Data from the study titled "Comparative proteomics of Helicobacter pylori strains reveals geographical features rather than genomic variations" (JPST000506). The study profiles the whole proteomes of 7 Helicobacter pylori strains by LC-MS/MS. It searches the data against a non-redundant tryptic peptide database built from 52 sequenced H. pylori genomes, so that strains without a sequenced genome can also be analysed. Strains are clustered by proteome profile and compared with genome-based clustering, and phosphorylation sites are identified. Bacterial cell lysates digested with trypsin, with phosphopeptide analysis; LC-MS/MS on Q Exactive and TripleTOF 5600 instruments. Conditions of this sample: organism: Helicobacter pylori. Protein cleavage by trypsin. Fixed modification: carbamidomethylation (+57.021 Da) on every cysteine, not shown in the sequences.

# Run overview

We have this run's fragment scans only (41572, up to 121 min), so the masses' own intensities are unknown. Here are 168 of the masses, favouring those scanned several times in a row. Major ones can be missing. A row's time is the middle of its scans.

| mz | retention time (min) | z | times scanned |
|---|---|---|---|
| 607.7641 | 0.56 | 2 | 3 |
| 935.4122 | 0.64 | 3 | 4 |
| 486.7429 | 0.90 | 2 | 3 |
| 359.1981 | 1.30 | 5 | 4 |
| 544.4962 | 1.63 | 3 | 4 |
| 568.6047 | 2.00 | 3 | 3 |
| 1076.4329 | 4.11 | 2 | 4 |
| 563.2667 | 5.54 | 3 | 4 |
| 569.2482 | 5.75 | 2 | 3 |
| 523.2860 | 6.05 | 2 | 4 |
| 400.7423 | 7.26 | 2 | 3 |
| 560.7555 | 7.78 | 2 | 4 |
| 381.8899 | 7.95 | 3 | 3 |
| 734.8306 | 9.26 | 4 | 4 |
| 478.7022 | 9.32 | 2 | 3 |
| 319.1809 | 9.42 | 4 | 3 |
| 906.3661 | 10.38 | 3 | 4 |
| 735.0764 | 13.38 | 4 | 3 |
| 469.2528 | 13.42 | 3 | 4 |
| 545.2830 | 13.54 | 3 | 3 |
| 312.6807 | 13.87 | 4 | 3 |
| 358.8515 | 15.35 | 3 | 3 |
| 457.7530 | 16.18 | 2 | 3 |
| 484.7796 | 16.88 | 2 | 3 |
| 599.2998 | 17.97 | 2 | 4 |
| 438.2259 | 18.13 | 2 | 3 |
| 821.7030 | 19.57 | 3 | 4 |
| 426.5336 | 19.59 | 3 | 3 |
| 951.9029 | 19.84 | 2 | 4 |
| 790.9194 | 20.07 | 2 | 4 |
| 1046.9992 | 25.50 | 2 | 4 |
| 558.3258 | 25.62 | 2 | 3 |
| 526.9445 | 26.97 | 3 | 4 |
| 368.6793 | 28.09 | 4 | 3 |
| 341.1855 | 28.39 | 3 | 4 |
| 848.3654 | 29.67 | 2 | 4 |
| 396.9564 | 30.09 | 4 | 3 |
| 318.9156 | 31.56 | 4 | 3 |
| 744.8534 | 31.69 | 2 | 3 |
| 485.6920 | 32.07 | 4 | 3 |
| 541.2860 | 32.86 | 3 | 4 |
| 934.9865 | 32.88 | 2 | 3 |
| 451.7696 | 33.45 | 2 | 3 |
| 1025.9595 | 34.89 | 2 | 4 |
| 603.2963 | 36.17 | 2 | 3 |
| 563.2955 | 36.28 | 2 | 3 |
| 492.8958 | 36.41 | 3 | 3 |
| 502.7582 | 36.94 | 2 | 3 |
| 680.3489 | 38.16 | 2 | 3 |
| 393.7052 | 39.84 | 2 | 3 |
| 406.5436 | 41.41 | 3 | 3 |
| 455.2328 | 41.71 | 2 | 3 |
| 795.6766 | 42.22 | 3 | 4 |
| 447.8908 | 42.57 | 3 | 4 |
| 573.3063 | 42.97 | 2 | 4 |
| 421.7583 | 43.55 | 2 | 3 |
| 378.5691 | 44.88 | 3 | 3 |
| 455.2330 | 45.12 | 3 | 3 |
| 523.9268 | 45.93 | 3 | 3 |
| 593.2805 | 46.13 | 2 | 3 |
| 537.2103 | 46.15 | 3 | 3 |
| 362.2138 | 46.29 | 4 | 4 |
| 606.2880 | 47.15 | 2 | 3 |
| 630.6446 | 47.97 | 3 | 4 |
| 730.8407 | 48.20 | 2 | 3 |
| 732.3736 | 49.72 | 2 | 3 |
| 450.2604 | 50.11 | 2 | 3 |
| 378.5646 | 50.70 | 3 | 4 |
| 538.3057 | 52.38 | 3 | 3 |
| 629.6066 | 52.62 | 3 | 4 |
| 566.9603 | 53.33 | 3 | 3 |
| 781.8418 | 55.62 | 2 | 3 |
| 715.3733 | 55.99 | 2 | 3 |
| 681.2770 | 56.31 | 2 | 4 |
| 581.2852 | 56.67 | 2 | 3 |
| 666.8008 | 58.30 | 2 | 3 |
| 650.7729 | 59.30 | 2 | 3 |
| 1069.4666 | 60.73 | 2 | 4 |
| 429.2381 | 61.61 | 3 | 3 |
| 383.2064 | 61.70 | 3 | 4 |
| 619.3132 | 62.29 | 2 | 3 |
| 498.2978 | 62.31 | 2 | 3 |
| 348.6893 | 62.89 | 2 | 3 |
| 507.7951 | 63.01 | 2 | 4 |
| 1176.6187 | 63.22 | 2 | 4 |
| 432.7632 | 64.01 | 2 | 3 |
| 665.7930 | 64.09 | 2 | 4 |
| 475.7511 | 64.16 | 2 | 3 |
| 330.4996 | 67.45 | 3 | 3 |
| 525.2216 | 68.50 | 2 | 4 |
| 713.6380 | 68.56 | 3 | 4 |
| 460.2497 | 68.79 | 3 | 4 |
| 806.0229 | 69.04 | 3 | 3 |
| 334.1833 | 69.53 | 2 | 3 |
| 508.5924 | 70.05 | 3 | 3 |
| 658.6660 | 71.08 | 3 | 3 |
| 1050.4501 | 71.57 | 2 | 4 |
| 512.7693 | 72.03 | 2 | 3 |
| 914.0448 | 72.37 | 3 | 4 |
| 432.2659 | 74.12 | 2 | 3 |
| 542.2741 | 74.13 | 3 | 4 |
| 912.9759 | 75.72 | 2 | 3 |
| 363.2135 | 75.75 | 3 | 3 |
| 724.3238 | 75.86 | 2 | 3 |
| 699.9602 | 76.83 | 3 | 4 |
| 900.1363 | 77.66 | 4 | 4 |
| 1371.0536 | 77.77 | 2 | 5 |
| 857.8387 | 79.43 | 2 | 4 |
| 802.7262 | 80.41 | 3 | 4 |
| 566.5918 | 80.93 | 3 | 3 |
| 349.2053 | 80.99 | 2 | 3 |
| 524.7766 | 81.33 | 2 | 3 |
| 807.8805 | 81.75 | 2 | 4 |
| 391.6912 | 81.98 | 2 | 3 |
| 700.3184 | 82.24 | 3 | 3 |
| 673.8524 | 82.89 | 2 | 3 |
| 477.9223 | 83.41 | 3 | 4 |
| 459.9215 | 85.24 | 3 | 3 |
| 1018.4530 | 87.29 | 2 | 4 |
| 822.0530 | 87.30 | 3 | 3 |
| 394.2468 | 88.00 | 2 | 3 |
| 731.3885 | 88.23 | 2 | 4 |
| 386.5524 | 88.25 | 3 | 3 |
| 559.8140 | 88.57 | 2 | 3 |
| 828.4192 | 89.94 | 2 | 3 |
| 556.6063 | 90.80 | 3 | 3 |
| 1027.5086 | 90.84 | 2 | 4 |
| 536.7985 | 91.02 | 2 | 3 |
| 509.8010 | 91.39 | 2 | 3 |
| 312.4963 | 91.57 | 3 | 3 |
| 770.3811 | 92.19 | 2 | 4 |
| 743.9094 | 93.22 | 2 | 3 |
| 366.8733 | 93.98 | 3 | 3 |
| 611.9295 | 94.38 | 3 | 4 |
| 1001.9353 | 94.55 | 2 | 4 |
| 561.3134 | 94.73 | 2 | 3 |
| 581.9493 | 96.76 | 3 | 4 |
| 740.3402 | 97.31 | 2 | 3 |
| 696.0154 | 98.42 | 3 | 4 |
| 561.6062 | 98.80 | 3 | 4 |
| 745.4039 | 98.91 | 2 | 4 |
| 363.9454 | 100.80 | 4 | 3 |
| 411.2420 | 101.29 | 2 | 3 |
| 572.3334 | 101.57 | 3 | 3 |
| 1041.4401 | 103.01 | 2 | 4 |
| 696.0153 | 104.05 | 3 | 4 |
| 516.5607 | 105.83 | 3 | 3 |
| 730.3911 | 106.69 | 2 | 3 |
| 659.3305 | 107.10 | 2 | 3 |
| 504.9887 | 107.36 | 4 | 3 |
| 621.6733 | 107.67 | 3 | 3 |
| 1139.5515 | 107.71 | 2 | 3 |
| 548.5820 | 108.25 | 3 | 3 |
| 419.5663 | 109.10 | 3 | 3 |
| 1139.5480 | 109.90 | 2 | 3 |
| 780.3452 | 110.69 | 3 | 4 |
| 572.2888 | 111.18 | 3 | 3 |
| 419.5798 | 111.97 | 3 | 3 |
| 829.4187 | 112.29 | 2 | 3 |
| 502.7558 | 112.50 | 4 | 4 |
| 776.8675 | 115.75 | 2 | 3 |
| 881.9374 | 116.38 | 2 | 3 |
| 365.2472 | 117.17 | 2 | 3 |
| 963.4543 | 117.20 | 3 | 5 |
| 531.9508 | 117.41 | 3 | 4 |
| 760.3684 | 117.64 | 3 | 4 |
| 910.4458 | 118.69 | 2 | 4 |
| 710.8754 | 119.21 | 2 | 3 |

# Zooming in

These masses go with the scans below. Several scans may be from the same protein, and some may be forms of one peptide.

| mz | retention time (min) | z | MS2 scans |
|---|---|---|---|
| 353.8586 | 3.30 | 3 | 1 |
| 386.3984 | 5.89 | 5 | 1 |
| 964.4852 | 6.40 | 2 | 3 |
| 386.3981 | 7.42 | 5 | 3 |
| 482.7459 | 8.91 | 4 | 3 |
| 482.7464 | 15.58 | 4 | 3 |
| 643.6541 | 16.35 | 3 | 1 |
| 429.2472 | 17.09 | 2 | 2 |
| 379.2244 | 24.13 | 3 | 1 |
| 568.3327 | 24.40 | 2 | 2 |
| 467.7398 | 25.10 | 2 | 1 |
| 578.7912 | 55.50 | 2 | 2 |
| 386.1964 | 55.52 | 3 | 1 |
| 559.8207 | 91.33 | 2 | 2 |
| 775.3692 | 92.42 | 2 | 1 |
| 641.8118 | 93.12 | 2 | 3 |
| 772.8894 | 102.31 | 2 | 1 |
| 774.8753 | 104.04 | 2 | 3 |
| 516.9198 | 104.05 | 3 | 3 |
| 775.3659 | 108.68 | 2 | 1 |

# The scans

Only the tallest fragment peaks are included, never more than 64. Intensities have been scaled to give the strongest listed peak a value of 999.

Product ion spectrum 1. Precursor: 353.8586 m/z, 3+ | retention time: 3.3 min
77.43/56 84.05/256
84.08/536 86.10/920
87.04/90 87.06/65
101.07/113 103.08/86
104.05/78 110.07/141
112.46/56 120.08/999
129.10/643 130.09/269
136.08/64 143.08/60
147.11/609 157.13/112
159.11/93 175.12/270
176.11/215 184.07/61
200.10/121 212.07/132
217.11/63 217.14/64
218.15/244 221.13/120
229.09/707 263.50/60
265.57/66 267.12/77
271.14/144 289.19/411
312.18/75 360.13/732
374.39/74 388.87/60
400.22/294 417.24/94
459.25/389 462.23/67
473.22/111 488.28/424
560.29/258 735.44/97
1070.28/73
Interpreted peaks: y1 (147.11), y2 (218.15), y3 (289.19), y4 (417.24), y5 (488.28), b2 (229.09), b3 (360.13), b4 (473.22), y1-H2O (129.10), y1-NH3 (130.09), y4-NH3 (400.22), b2-NH3 (212.07), a1 (87.06), internal AQ (200.10), internal AQA (271.14), imm(Q-NH3) (84.05), imm(K-NH3) (84.08), imm(L/I) (86.10), imm(Q) (101.07), imm(M) (104.05)
Putative peptide: NNMIVAQAAK (confidence 99%)

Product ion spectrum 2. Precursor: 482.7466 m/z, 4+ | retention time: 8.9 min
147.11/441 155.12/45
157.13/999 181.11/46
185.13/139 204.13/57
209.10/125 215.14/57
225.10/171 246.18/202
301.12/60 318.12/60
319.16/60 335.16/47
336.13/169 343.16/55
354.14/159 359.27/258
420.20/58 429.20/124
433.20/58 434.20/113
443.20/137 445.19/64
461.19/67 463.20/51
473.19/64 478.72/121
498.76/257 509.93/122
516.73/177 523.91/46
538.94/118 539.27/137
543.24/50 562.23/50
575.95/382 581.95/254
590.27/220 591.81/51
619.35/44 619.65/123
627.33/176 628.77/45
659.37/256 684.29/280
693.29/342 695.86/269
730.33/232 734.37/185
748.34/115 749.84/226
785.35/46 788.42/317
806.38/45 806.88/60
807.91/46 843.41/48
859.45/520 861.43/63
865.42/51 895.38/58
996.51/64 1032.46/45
Interpreted peaks: y1 (147.11), y2 (246.18), y3 (359.27), y6 (659.37), y7 (788.42), y8 (859.45), y9 (996.51), y9^2 (498.76), y11^2 (591.81), y12^2 (627.33), y13^2 (695.86), y14^3 (509.93), y15^2 (807.91), y15^3 (538.94), y16^3 (581.95), y17^3 (619.65), b2 (185.13), b15^2 (785.35), b15^3 (523.91), a2 (157.13), internal HA-CO (181.11), internal HA (209.10), internal SH (225.10), internal AND (301.12), internal ESH-H2O (336.13), internal NDL (343.16), internal ESH (354.14), internal SHHA (433.20), y15^3+i (539.27)
Putative peptide: ALESHHASVHAEANDLVK (confidence 99%)

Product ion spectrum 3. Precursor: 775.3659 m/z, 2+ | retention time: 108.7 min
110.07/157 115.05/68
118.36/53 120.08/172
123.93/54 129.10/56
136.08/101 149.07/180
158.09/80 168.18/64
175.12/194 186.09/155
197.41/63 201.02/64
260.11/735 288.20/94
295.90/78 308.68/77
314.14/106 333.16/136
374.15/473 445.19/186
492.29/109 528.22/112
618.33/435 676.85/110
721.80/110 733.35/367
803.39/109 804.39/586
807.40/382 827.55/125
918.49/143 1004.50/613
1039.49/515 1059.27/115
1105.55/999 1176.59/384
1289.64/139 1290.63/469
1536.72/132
Interpreted peaks: y1 (175.12), y5 (618.33), y6 (733.35), y7 (804.39), y9 (1004.50), y10 (1105.55), y11 (1176.59), y12 (1290.63), b2 (260.11), b3 (374.15), b4 (445.19), y1-NH3 (158.09), b5-H2O (528.22), internal NA (186.09), internal QNA (314.14)
Putative peptide: MQNATSLADSLNQ[Deamidated]R (confidence 60%) / MQNATSLADSLN[Deamidated]QR (confidence 30%)
These differ only in where the modification sits.

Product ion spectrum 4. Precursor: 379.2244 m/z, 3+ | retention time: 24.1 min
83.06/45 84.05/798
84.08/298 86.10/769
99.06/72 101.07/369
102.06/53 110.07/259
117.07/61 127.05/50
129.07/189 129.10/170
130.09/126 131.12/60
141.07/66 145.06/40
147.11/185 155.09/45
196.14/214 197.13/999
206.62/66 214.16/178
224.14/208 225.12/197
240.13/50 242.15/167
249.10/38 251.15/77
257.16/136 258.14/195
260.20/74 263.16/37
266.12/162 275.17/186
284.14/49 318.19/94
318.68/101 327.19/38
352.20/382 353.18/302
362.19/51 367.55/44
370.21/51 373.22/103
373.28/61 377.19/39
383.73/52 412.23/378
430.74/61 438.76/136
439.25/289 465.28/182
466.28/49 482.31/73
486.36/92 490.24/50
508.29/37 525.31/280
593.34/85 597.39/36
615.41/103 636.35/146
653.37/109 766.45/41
Interpreted peaks: y1 (147.11), y2 (275.17), y3 (412.23), y3^2 (206.62), y4 (525.31), y4^2 (263.16), y5 (653.37), y5^2 (327.19), y6 (766.45), y6^2 (383.73), b2 (242.15), b3 (370.21), y1-H2O (129.10), y1-NH3 (130.09), y2-H2O (257.16), y2-NH3 (258.14), y4-NH3 (508.29), y5-NH3 (636.35), y5-NH3^2 (318.68), y7-NH3^2 (439.25), b2-H2O (224.14), b2-NH3 (225.12), b3-H2O (352.20), b3-NH3 (353.18), b4-H2O (465.28), b5-H2O (593.34), a1 (101.07), a2 (214.16), prec-H2O^3 (373.22), internal IH (251.15), internal HQ (266.12), imm(Q-NH3) (84.05), imm(K-NH3) (84.08), imm(L/I) (86.10), imm(H) (110.07)
Putative peptide: QLQLQIHQK (confidence 99%)

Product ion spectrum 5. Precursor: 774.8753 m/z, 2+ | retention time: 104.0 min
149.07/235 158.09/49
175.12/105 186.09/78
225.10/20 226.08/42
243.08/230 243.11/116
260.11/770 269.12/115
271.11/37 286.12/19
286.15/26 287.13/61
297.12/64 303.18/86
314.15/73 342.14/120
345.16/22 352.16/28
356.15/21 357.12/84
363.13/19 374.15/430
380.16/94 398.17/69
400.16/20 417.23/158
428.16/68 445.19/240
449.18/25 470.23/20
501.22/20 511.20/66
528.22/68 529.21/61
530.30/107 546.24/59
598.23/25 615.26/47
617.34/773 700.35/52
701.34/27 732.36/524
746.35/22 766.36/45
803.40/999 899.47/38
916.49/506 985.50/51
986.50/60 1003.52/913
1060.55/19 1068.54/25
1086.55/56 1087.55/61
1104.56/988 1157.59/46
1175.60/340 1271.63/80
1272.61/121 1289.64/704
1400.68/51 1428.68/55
Interpreted peaks: y1 (175.12), y2 (303.18), y3 (417.23), y4 (530.30), y5 (617.34), y6 (732.36), y7 (803.40), y8 (916.49), y9 (1003.52), y10 (1104.56), y11 (1175.60), y12 (1289.64), b2 (260.11), b3 (374.15), b4 (445.19), b5 (546.24), b7 (746.35), y1-NH3 (158.09), y2-NH3 (286.15), y9-H2O (985.50), y9-NH3 (986.50), y10-H2O (1086.55), y11-H2O (1157.59), y12-H2O (1271.63), y12-NH3 (1272.61), y13-NH3 (1400.68), y13-H2O^2 (700.35), b2-NH3 (243.08), b3-NH3 (357.12), b4-NH3 (428.16), b5-H2O (528.22), b5-NH3 (529.21), b6-H2O (615.26), prec-NH3^2 (766.36), internal NA (186.09), internal QN (243.11), internal NAT-H2O (269.12), internal NAT (287.13), internal QNA (314.15), y10-H2O+i (1087.55)
Putative peptide: MQNATSLADSLNQR (confidence 99%)

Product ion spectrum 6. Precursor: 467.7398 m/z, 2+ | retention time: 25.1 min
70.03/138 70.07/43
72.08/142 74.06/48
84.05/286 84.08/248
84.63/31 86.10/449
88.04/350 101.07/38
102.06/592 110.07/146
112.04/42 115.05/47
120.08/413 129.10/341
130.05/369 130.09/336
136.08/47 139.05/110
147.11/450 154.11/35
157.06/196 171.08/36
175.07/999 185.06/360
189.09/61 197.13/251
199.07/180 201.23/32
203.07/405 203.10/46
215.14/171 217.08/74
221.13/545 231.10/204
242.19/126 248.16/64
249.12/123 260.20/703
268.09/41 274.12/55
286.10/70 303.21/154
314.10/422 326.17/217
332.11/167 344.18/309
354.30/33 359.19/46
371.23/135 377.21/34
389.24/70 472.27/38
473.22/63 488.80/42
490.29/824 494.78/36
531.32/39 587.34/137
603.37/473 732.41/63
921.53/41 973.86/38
Interpreted peaks: y1 (147.11), y2 (260.20), y3 (389.24), y4 (490.29), y5 (603.37), y6 (732.41), b2 (203.07), b3 (332.11), y1-H2O (129.10), y1-NH3 (130.09), y2-H2O (242.19), y3-H2O (371.23), y4-H2O (472.27), b2-H2O (185.06), b3-H2O (314.10), a1 (88.04), a2 (175.07), internal SE-CO (189.09), internal IT-H2O (197.13), internal SE-H2O (199.07), internal TE-CO (203.10), internal IT (215.14), internal SE (217.08), internal TE (231.10), internal EIT-H2O (326.17), internal EIT (344.18), imm(T) (74.06), imm(E-H2O) (84.05), imm(K-NH3) (84.08), imm(L/I) (86.10), imm(E) (102.06)
Putative peptide: DSEITELK (confidence 99%)

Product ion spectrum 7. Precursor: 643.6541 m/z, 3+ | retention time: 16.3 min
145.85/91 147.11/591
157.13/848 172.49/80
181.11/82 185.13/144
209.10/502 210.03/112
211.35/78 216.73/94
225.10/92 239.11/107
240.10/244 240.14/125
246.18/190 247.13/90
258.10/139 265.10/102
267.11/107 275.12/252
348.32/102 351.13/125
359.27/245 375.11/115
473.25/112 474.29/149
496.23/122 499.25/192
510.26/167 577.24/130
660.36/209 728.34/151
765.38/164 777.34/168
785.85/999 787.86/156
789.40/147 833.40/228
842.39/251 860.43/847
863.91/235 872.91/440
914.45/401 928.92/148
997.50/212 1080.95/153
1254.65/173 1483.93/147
Against scan 2, this peptide measures about 0.98 Da heavier. Recurring here: that scan's b2, y1, y2 and y3. Moved by the same mass, divided by the ion's charge: scan 2's b15^2 to 785.85, y6 to 660.36, y7 to 789.40, y8 to 860.43, y9 to 997.50.
Interpreted peaks: y1 (147.11), y2 (246.18), y3 (359.27), y4 (474.29), y6 (660.36), y7 (789.40), y8 (860.43), y9 (997.50), y9^2 (499.25), y12 (1254.65), y16^2 (872.91), b2 (185.13), b8 (833.40), b14^2 (728.34), b15^2 (785.85), b16^2 (842.39), y16-H2O^2 (863.91), b9-H2O (914.45), b15-NH3^2 (777.34), a2 (157.13), internal HA-CO (181.11), internal HA (209.10), internal SH (225.10), internal HH-CO (247.13), internal HH (275.12)
Putative peptide: ALESHHASVHAEAN[Deamidated]DLVK (confidence 98%)

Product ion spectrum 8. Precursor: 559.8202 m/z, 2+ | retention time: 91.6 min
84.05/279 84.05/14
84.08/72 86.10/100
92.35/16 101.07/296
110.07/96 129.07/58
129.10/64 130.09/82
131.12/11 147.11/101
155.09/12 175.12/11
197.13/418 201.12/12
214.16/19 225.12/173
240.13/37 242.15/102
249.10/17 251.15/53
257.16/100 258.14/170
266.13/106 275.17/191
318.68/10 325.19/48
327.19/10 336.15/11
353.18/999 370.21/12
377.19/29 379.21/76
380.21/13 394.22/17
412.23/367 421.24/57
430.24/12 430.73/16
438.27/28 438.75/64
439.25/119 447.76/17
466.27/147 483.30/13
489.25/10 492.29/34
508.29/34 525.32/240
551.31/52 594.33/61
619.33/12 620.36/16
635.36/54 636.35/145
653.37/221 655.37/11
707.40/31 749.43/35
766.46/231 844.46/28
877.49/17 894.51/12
Compared with scan 4, the neutral mass is about 17.03 Da lighter. The peaks in common include that scan's y1, y2, y3, y4, y5, y5^2 and y6. Moved by the same mass: that scan's b2 to 225.12, b3 to 353.18.
Interpreted peaks: y1 (147.11), y2 (275.17), y3 (412.23), y4 (525.32), y5 (653.37), y5^2 (327.19), y6 (766.46), y7 (894.51), y7^2 (447.76), b2 (225.12), b3 (353.18), b4 (466.27), b5 (594.33), b6 (707.40), b7 (844.46), y1-H2O (129.10), y1-NH3 (130.09), y2-H2O (257.16), y2-NH3 (258.14), y3-H2O (394.22), y4-NH3 (508.29), y5-NH3 (636.35), y5-NH3^2 (318.68), y6-NH3 (749.43), y7-NH3 (877.49), y7-NH3^2 (439.25), b3-NH3 (336.15), a1 (84.05), a2 (197.13), a3 (325.19), a4 (438.27), prec-NH3^2 (551.31), internal LQ-CO (214.16), internal LQ (242.15), internal IH (251.15), internal HQ (266.13), internal QLQ (370.21), internal QIH (379.21), internal LQLQ (483.30), internal LQIH (492.29), imm(K-NH3) (84.08), imm(L/I) (86.10), imm(Q) (101.07), imm(H) (110.07)
Putative peptide: [Gln->pyro-Glu]-QLQLQIHQK (confidence 99%)

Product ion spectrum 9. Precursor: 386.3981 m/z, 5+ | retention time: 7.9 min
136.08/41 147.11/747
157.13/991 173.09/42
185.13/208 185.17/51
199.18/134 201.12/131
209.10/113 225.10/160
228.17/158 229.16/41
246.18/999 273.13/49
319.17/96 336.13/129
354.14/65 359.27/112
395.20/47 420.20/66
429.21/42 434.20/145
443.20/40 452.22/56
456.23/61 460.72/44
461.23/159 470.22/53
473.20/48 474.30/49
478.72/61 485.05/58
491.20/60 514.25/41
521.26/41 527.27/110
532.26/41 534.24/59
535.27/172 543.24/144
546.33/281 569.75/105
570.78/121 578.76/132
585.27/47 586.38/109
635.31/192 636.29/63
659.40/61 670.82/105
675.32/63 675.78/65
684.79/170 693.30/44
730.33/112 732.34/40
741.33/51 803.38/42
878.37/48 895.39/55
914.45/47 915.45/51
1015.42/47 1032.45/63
The same neutral mass as scan 2, in a different charge state. Shared peaks include that scan's b2, y1, y2 and y3.
Interpreted peaks: y1 (147.11), y2 (246.18), y3 (359.27), y4 (474.30), b2 (185.13), b6 (675.32), b10^2 (535.27), b11^2 (570.78), b12^2 (635.31), b13^2 (670.82), y2-H2O (228.17), y2-NH3 (229.16), b9-H2O (914.45), a2 (157.13), internal HA (209.10), internal SH (225.10), internal ESH-H2O (336.13), internal ESH (354.14), internal HASV (395.20), internal ESHH (491.20), b9-H2O+i (915.45)
Putative peptide: ALESHHASVHAEANDLVK (confidence 99%)

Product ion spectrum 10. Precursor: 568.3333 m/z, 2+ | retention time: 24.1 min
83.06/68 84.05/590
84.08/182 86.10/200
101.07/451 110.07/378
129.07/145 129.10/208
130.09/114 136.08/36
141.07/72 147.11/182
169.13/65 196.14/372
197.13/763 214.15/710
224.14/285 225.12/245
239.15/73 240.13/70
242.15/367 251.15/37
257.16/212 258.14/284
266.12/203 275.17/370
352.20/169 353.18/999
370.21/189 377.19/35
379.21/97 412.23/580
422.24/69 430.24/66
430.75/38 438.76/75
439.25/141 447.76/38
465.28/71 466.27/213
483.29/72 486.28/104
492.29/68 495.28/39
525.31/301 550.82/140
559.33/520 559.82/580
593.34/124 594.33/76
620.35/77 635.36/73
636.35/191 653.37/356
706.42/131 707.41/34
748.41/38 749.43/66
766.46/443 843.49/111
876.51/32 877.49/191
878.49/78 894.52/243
Same neutral mass as scan 4, in a different charge state and at about the same time. The peaks in common include that scan's b2, b3, y1, y2, y3, y4, y5 and y6.
Interpreted peaks: y1 (147.11), y2 (275.17), y3 (412.23), y4 (525.31), y5 (653.37), y6 (766.46), y7 (894.52), y7^2 (447.76), b2 (242.15), b3 (370.21), b4 (483.29), b8^2 (495.28), y1-H2O (129.10), y1-NH3 (130.09), y2-H2O (257.16), y2-NH3 (258.14), y5-NH3 (636.35), y6-NH3 (749.43), y7-NH3 (877.49), y7-NH3^2 (439.25), b2-H2O (224.14), b2-NH3 (225.12), b3-H2O (352.20), b3-NH3 (353.18), b4-H2O (465.28), b4-NH3 (466.27), b5-H2O (593.34), b6-H2O (706.42), b6-NH3 (707.41), b7-H2O (843.49), b7-H2O^2 (422.24), b8-H2O^2 (486.28), a1 (101.07), a2 (214.15), prec-H2O^2 (559.33), prec-NH3^2 (559.82), internal IH (251.15), internal HQ (266.12), internal QIH (379.21), internal LQIH (492.29), imm(Q-NH3) (84.05), imm(K-NH3) (84.08), imm(L/I) (86.10), imm(H) (110.07)
Putative peptide: QLQLQIHQK (confidence 99%)

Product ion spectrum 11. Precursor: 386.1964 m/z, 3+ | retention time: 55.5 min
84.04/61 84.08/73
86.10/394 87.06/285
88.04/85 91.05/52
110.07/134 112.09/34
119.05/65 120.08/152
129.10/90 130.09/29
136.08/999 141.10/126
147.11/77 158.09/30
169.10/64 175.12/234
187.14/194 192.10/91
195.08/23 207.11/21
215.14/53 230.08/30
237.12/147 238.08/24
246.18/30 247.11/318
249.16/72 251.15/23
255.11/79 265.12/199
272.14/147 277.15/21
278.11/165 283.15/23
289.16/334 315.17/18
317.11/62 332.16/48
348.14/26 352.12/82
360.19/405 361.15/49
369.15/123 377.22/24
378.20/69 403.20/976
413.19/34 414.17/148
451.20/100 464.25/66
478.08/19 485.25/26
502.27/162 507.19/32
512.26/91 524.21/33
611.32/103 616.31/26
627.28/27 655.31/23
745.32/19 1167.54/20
Interpreted peaks: y1 (175.12), y2 (289.16), y3 (403.20), y4 (502.27), y5 (616.31), b2 (265.12), b3 (378.20), b5 (655.31), y1-NH3 (158.09), y2-NH3 (272.14), y4-NH3 (485.25), b2-H2O (247.11), b3-H2O (360.19), a2 (237.12), internal TI-CO (187.14), internal TI (215.14), internal IY-CO (249.16), internal IY (277.15), internal YN (278.11), imm(L/I) (86.10), imm(N) (87.06), imm(R-NH3) (112.09), imm(Y) (136.08)
Putative peptide: YTIYNVNNR (confidence 99%)

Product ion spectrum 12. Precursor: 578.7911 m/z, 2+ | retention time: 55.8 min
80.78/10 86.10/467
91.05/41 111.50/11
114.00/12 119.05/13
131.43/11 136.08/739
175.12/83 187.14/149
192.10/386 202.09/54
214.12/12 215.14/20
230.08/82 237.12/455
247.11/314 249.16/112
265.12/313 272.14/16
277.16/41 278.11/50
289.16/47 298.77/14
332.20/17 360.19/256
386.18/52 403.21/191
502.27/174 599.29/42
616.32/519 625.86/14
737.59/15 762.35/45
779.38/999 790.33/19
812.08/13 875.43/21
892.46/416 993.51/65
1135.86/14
Same neutral mass as scan 11, at another charge and at about the same time. Shared peaks include scan 11's b2, y1, y2, y3, y4 and y5.
Interpreted peaks: y1 (175.12), y2 (289.16), y3 (403.21), y4 (502.27), y5 (616.32), y6 (779.38), y7 (892.46), y8 (993.51), b2 (265.12), y2-NH3 (272.14), y3-NH3 (386.18), y5-NH3 (599.29), y6-NH3 (762.35), y7-NH3 (875.43), b2-H2O (247.11), b3-H2O (360.19), a2 (237.12), internal TI-CO (187.14), internal NV (214.12), internal TI (215.14), internal IY-CO (249.16), internal IY (277.16), internal YN (278.11), imm(L/I) (86.10), imm(Y) (136.08)
Putative peptide: YTIYNVNNR (confidence 99%)

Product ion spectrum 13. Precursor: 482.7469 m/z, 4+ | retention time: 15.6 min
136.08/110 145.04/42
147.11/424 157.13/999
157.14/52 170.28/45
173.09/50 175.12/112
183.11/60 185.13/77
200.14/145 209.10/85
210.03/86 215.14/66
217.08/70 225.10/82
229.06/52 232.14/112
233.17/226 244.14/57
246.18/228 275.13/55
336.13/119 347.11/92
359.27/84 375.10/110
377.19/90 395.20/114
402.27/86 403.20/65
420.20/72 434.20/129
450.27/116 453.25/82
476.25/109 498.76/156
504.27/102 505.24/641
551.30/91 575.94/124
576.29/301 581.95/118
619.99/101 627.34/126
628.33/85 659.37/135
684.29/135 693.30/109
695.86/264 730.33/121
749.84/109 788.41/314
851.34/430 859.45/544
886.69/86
The same precursor as scan 2, but 7 min later. The peaks in common include that scan's y3, y6, y7, y8, y9^2, y12^2, y13^2 and y16^3.
Interpreted peaks: y1 (147.11), y2 (246.18), y3 (359.27), y6 (659.37), y7 (788.41), y8 (859.45), y9^2 (498.76), y12^2 (627.34), y13^2 (695.86), y16^3 (581.95), b2 (185.13), a2 (157.13), internal HA (209.10), internal ES (217.08), internal SH (225.10), internal HH (275.13), internal HASV (395.20)
Putative peptide: ALESHHASVHAEANDLVK (confidence 99%)

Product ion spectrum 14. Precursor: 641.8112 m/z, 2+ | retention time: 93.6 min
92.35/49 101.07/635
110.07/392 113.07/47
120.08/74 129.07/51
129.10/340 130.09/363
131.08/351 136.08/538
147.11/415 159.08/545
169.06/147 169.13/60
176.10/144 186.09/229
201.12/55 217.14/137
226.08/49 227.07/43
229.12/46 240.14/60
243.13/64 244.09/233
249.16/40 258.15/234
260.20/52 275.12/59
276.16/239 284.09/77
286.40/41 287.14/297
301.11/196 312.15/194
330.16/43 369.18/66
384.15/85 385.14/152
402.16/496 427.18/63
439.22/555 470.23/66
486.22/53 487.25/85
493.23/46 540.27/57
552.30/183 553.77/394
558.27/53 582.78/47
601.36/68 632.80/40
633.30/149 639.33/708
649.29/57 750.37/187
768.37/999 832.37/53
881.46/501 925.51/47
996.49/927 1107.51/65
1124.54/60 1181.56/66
Interpreted peaks: y1 (147.11), y2 (276.16), y3 (439.22), y4 (552.30), y5 (639.33), y6 (768.37), y7 (881.46), y8 (996.49), y9 (1124.54), y10 (1181.56), b2 (159.08), b3 (287.14), b4 (402.16), y1-H2O (129.10), y1-NH3 (130.09), y2-H2O (258.15), y6-H2O (750.37), y9-NH3 (1107.51), y9-H2O^2 (553.77), y10-NH3^2 (582.78), b4-H2O (384.15), b4-NH3 (385.14), a2 (131.08), prec-H2O^2 (632.80), prec-NH3^2 (633.30), internal GQ (186.09), internal SL (201.12), internal DI (229.12), internal IE (243.13), internal QD (244.09), internal GQD (301.11), internal IES-H2O (312.15), internal IES (330.16), internal QDIE (486.22), internal ESLY (493.23), imm(Q) (101.07), imm(Y) (136.08)
Putative peptide: TGQDIESLYEK (confidence 99%)

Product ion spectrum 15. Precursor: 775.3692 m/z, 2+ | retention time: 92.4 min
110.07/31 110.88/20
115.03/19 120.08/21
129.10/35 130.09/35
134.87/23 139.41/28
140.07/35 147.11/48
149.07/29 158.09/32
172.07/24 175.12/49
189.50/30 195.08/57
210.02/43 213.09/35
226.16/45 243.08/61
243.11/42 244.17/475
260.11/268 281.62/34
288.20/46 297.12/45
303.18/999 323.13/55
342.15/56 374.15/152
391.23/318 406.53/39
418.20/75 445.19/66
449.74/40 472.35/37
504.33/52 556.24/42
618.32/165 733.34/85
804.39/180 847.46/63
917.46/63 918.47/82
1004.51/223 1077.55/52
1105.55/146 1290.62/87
Against scan 5, the neutral mass is about 0.99 Da heavier. Recurring here: scan 5's b2, b3, b4, y1 and y2. Moved by the same mass: scan 5's y3 to 418.20, y5 to 618.32, y6 to 733.34, y7 to 804.39, y8 to 917.46.
Interpreted peaks: y1 (175.12), y2 (303.18), y3 (418.20), y5 (618.32), y6 (733.34), y7 (804.39), y8 (917.46), y10 (1105.55), b2 (260.11), b3 (374.15), b4 (445.19), y1-NH3 (158.09), b2-NH3 (243.08), internal QN (243.11)
Putative peptide: MQNATSLADSLN[Deamidated]QR (confidence 98%)

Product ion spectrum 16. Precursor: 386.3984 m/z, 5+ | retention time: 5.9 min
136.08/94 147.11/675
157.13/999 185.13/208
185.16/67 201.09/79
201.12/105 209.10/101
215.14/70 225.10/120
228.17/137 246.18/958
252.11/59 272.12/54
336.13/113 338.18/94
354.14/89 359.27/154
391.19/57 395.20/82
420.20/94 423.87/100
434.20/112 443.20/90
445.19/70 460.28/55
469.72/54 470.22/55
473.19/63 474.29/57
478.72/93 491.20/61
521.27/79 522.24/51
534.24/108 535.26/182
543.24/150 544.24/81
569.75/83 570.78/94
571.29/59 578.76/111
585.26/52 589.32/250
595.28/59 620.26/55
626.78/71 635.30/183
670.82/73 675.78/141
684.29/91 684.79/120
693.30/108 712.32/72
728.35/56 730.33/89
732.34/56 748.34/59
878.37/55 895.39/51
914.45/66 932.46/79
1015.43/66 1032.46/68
Same precursor as scan 9, but 2 min earlier. Shared peaks include scan 9's b10^2, b11^2, b12^2, b13^2, y1, y2, y3 and y4.
Interpreted peaks: y1 (147.11), y2 (246.18), y3 (359.27), y4 (474.29), b2 (185.13), b9 (932.46), b10^2 (535.26), b11^2 (570.78), b12^2 (635.30), b12^3 (423.87), b13^2 (670.82), y2-H2O (228.17), b7-H2O (728.35), b9-H2O (914.45), a2 (157.13), internal AE (201.09), internal HA (209.10), internal SH (225.10), internal AEA (272.12), internal ESH-H2O (336.13), internal ESH (354.14), internal HASV (395.20), internal ESHH (491.20)
Putative peptide: ALESHHASVHAEANDLVK (confidence 99%)

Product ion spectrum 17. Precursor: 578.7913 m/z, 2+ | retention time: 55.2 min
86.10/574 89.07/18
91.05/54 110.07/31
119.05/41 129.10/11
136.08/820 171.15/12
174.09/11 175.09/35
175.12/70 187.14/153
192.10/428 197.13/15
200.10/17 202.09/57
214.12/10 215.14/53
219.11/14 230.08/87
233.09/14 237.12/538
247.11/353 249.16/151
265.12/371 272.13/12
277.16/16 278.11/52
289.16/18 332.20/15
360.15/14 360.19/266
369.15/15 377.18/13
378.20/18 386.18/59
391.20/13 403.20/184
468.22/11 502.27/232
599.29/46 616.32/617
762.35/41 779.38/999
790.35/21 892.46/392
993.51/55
The same precursor as scan 12. Recurring here: that scan's y1, y2, y3, y4, y5, y6, y7 and y8.
Interpreted peaks: y1 (175.12), y2 (289.16), y3 (403.20), y4 (502.27), y5 (616.32), y6 (779.38), y7 (892.46), y8 (993.51), b2 (265.12), b3 (378.20), y2-NH3 (272.13), y3-NH3 (386.18), y5-NH3 (599.29), y6-NH3 (762.35), b2-H2O (247.11), b3-H2O (360.19), a2 (237.12), internal TI-CO (187.14), internal TI-H2O (197.13), internal NV (214.12), internal TI (215.14), internal IY-CO (249.16), internal IY (277.16), internal YN (278.11), internal YNV (377.18), imm(L/I) (86.10), imm(Y) (136.08)
Putative peptide: YTIYNVNNR (confidence 99%)

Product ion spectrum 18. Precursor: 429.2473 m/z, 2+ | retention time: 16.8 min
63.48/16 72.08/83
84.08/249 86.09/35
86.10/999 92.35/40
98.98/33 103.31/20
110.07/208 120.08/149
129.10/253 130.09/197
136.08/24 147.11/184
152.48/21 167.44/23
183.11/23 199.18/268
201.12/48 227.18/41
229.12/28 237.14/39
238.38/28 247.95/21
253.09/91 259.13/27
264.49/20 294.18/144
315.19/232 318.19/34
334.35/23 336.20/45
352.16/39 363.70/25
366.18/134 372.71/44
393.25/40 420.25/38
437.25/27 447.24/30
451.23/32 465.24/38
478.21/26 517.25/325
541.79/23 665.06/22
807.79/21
Interpreted peaks: y1 (147.11), y2 (294.18), y3 (393.25), y5^2 (315.19), y6^2 (372.71), b2 (229.12), b3 (366.18), b4 (465.24), y1-H2O (129.10), y1-NH3 (130.09), y6-H2O^2 (363.70), b4-H2O (447.24), a2 (201.12), a4 (437.25), prec-H2O^2 (420.25), internal HV (237.14), internal DH (253.09), internal HVV (336.20), internal DHV (352.16), internal DHVV (451.23), imm(V) (72.08), imm(K-NH3) (84.08), imm(L/I) (86.10), imm(H) (110.07), imm(F) (120.08)
Putative peptide: LDHVVFK (confidence 99%)

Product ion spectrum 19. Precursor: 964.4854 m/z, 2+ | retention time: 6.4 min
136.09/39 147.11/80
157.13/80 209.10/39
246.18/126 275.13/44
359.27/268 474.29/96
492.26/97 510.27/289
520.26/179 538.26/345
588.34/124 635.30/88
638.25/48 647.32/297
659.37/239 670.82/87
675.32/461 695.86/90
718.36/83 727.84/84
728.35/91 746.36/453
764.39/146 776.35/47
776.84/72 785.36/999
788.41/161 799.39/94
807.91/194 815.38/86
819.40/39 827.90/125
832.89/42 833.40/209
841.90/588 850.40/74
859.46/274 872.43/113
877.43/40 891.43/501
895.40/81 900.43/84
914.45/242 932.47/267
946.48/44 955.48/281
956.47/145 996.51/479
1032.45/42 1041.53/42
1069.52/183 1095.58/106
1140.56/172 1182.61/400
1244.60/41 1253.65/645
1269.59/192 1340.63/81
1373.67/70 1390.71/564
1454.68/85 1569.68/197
The same neutral mass as scan 16, at another charge. Shared peaks include that scan's b9, b12^2, b13^2, y1, y2, y3 and y4.
Interpreted peaks: y1 (147.11), y2 (246.18), y3 (359.27), y4 (474.29), y5 (588.34), y6 (659.37), y7 (788.41), y8 (859.46), y9 (996.51), y10 (1095.58), y11 (1182.61), y12 (1253.65), y13 (1390.71), y13^2 (695.86), y14^2 (764.39), y15^2 (807.91), y16^2 (872.43), b5 (538.26), b6 (675.32), b7 (746.36), b8 (833.40), b9 (932.47), b10 (1069.52), b11 (1140.56), b12 (1269.59), b12^2 (635.30), b13 (1340.63), b13^2 (670.82), b14 (1454.68), b14^2 (727.84), b15^2 (785.36), b16^2 (841.90), b17^2 (891.43), y13-NH3 (1373.67), y15-NH3^2 (799.39), b5-H2O (520.26), b7-H2O (728.35), b8-H2O (815.38), b9-H2O (914.45), b15-H2O^2 (776.35), b15-NH3^2 (776.84), b16-H2O^2 (832.89), a2 (157.13), a5 (510.27), a6 (647.32), a7 (718.36), a10 (1041.53), prec-H2O^2 (955.48), internal HA (209.10), internal HH (275.13)
Putative peptide: ALESHHASVHAEANDLVK (confidence 99%)

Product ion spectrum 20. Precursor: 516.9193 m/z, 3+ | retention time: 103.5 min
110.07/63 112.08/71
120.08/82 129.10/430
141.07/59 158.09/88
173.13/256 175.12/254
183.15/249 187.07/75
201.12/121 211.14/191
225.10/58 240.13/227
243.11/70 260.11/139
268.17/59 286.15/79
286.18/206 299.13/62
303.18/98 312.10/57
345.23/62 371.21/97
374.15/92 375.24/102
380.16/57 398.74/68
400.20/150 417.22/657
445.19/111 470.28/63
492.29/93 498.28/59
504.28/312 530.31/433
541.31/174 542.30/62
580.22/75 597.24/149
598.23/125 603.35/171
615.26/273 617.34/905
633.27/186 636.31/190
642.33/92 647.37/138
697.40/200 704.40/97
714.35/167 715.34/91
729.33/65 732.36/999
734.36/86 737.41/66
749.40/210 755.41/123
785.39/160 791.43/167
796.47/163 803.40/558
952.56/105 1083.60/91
Same neutral mass as scan 5, in a different charge state. The peaks in common include that scan's b4, y1, y2, y3, y4, y5, y6 and y7.
Interpreted peaks: y1 (175.12), y2 (303.18), y3 (417.22), y4 (530.31), y5 (617.34), y6 (732.36), y7 (803.40), b2 (260.11), b3 (374.15), b4 (445.19), b6 (633.27), y1-NH3 (158.09), y2-NH3 (286.15), y3-NH3 (400.20), y6-H2O (714.35), y6-NH3 (715.34), y7-H2O (785.39), b6-H2O (615.26), internal SL-CO (173.13), internal AD (187.07), internal SL (201.12), internal QN (243.11)
Putative peptide: MQNATSLADSLNQR (confidence 99%)
Likely co-fragmented peptide: MDKPLGISTVETVR, charge 3, m/z 515.95; its peaks: y3 (375.24), y4 (504.28), y5 (603.35), b6 (642.33), b7 (755.41), y7 (791.43)

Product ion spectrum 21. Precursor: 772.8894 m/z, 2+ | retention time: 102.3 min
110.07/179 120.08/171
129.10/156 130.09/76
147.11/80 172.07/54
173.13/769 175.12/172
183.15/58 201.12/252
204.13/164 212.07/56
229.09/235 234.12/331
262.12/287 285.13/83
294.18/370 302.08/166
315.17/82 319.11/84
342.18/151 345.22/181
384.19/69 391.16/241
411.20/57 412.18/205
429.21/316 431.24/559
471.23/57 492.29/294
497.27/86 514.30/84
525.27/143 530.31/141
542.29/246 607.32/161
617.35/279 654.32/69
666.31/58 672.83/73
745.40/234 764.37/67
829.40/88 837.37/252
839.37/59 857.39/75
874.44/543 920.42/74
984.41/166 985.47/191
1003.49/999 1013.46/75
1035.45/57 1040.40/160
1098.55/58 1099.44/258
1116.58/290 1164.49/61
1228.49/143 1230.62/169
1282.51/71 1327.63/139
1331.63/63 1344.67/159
Interpreted peaks: y1 (147.11), y2 (294.18), y3 (431.24), y4 (530.31), y5 (617.35), y6 (745.40), y7 (874.44), y8 (1003.49), y9 (1116.58), y10 (1230.62), y11^2 (672.83), b2 (201.12), b3 (315.17), b4 (429.21), b5 (542.29), y1-H2O (129.10), y1-NH3 (130.09), y8-H2O (985.47), y9-H2O (1098.55), y11-NH3 (1327.63), b4-H2O (411.20), b4-NH3 (412.18), b5-NH3 (525.27), b6-NH3 (654.32), a2 (173.13), a5 (514.30), prec-NH3^2 (764.37), internal NN (229.09), internal HF (285.13), internal LNN (342.18), imm(H) (110.07), imm(F) (120.08)
Putative peptide: SLNNLEEQSVHFK (confidence 99%)

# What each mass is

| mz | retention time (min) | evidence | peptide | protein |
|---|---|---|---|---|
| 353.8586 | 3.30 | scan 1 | NNMIVAQAAK | Hemolysin (A0A1Q2RUL0) |
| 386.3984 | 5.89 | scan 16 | ALESHHASVHAEANDLVK | Hemolysin (A0A1Q2RUL0) |
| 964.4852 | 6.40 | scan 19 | ALESHHASVHAEANDLVK | Hemolysin (A0A1Q2RUL0) |
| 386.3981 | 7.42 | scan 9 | ALESHHASVHAEANDLVK | Hemolysin (A0A1Q2RUL0) |
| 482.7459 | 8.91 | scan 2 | ALESHHASVHAEANDLVK | Hemolysin (A0A1Q2RUL0) |
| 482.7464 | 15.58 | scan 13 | ALESHHASVHAEANDLVK | Hemolysin (A0A1Q2RUL0) |
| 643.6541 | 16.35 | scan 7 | ALESHHASVHAEAN[Deamidated]DLVK | Hemolysin (A0A1Q2RUL0) |
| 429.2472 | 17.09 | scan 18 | LDHVVFK | Hemolysin (A0A1Q2RUL0) |
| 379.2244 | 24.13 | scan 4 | QLQLQIHQK | Hemolysin (A0A1Q2RUL0) |
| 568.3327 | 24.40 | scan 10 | QLQLQIHQK | Hemolysin (A0A1Q2RUL0) |
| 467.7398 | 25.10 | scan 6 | DSEITELK | Hemolysin (A0A1Q2RUL0) |
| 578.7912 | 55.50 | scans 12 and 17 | YTIYNVNNR | a variant or close relative of Hemolysin (A0A1Q2RUL0) |
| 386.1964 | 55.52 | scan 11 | YTIYNVNNR | a variant or close relative of Hemolysin (A0A1Q2RUL0) |
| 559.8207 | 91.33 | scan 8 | [Gln->pyro-Glu]-QLQLQIHQK | Hemolysin (A0A1Q2RUL0) |
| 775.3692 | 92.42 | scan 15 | MQNATSLADSLN[Deamidated]QR | Hemolysin (A0A1Q2RUL0) |
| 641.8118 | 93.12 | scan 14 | TGQDIESLYEK | Hemolysin (A0A1Q2RUL0) |
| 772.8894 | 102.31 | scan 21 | SLNNLEEQSVHFK | Hemolysin (A0A1Q2RUL0) |
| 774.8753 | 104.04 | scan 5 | MQNATSLADSLNQR | Hemolysin (A0A1Q2RUL0) |
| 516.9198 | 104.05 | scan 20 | MQNATSLADSLNQR | Hemolysin (A0A1Q2RUL0) |
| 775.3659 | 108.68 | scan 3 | MQNATSLADSLNQ[Deamidated]R (site uncertain) | Hemolysin (A0A1Q2RUL0) |

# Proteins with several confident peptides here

- Scans 1, 2, 3, 4, 5, 6, 7, 8, 9, 10, 11, 12, 13, 14, 15, 16, 17, 18, 19, 20 and 21: 9 peptides of Hemolysin (F7218_05725, A0A1Q2RUL0) or of its close relatives.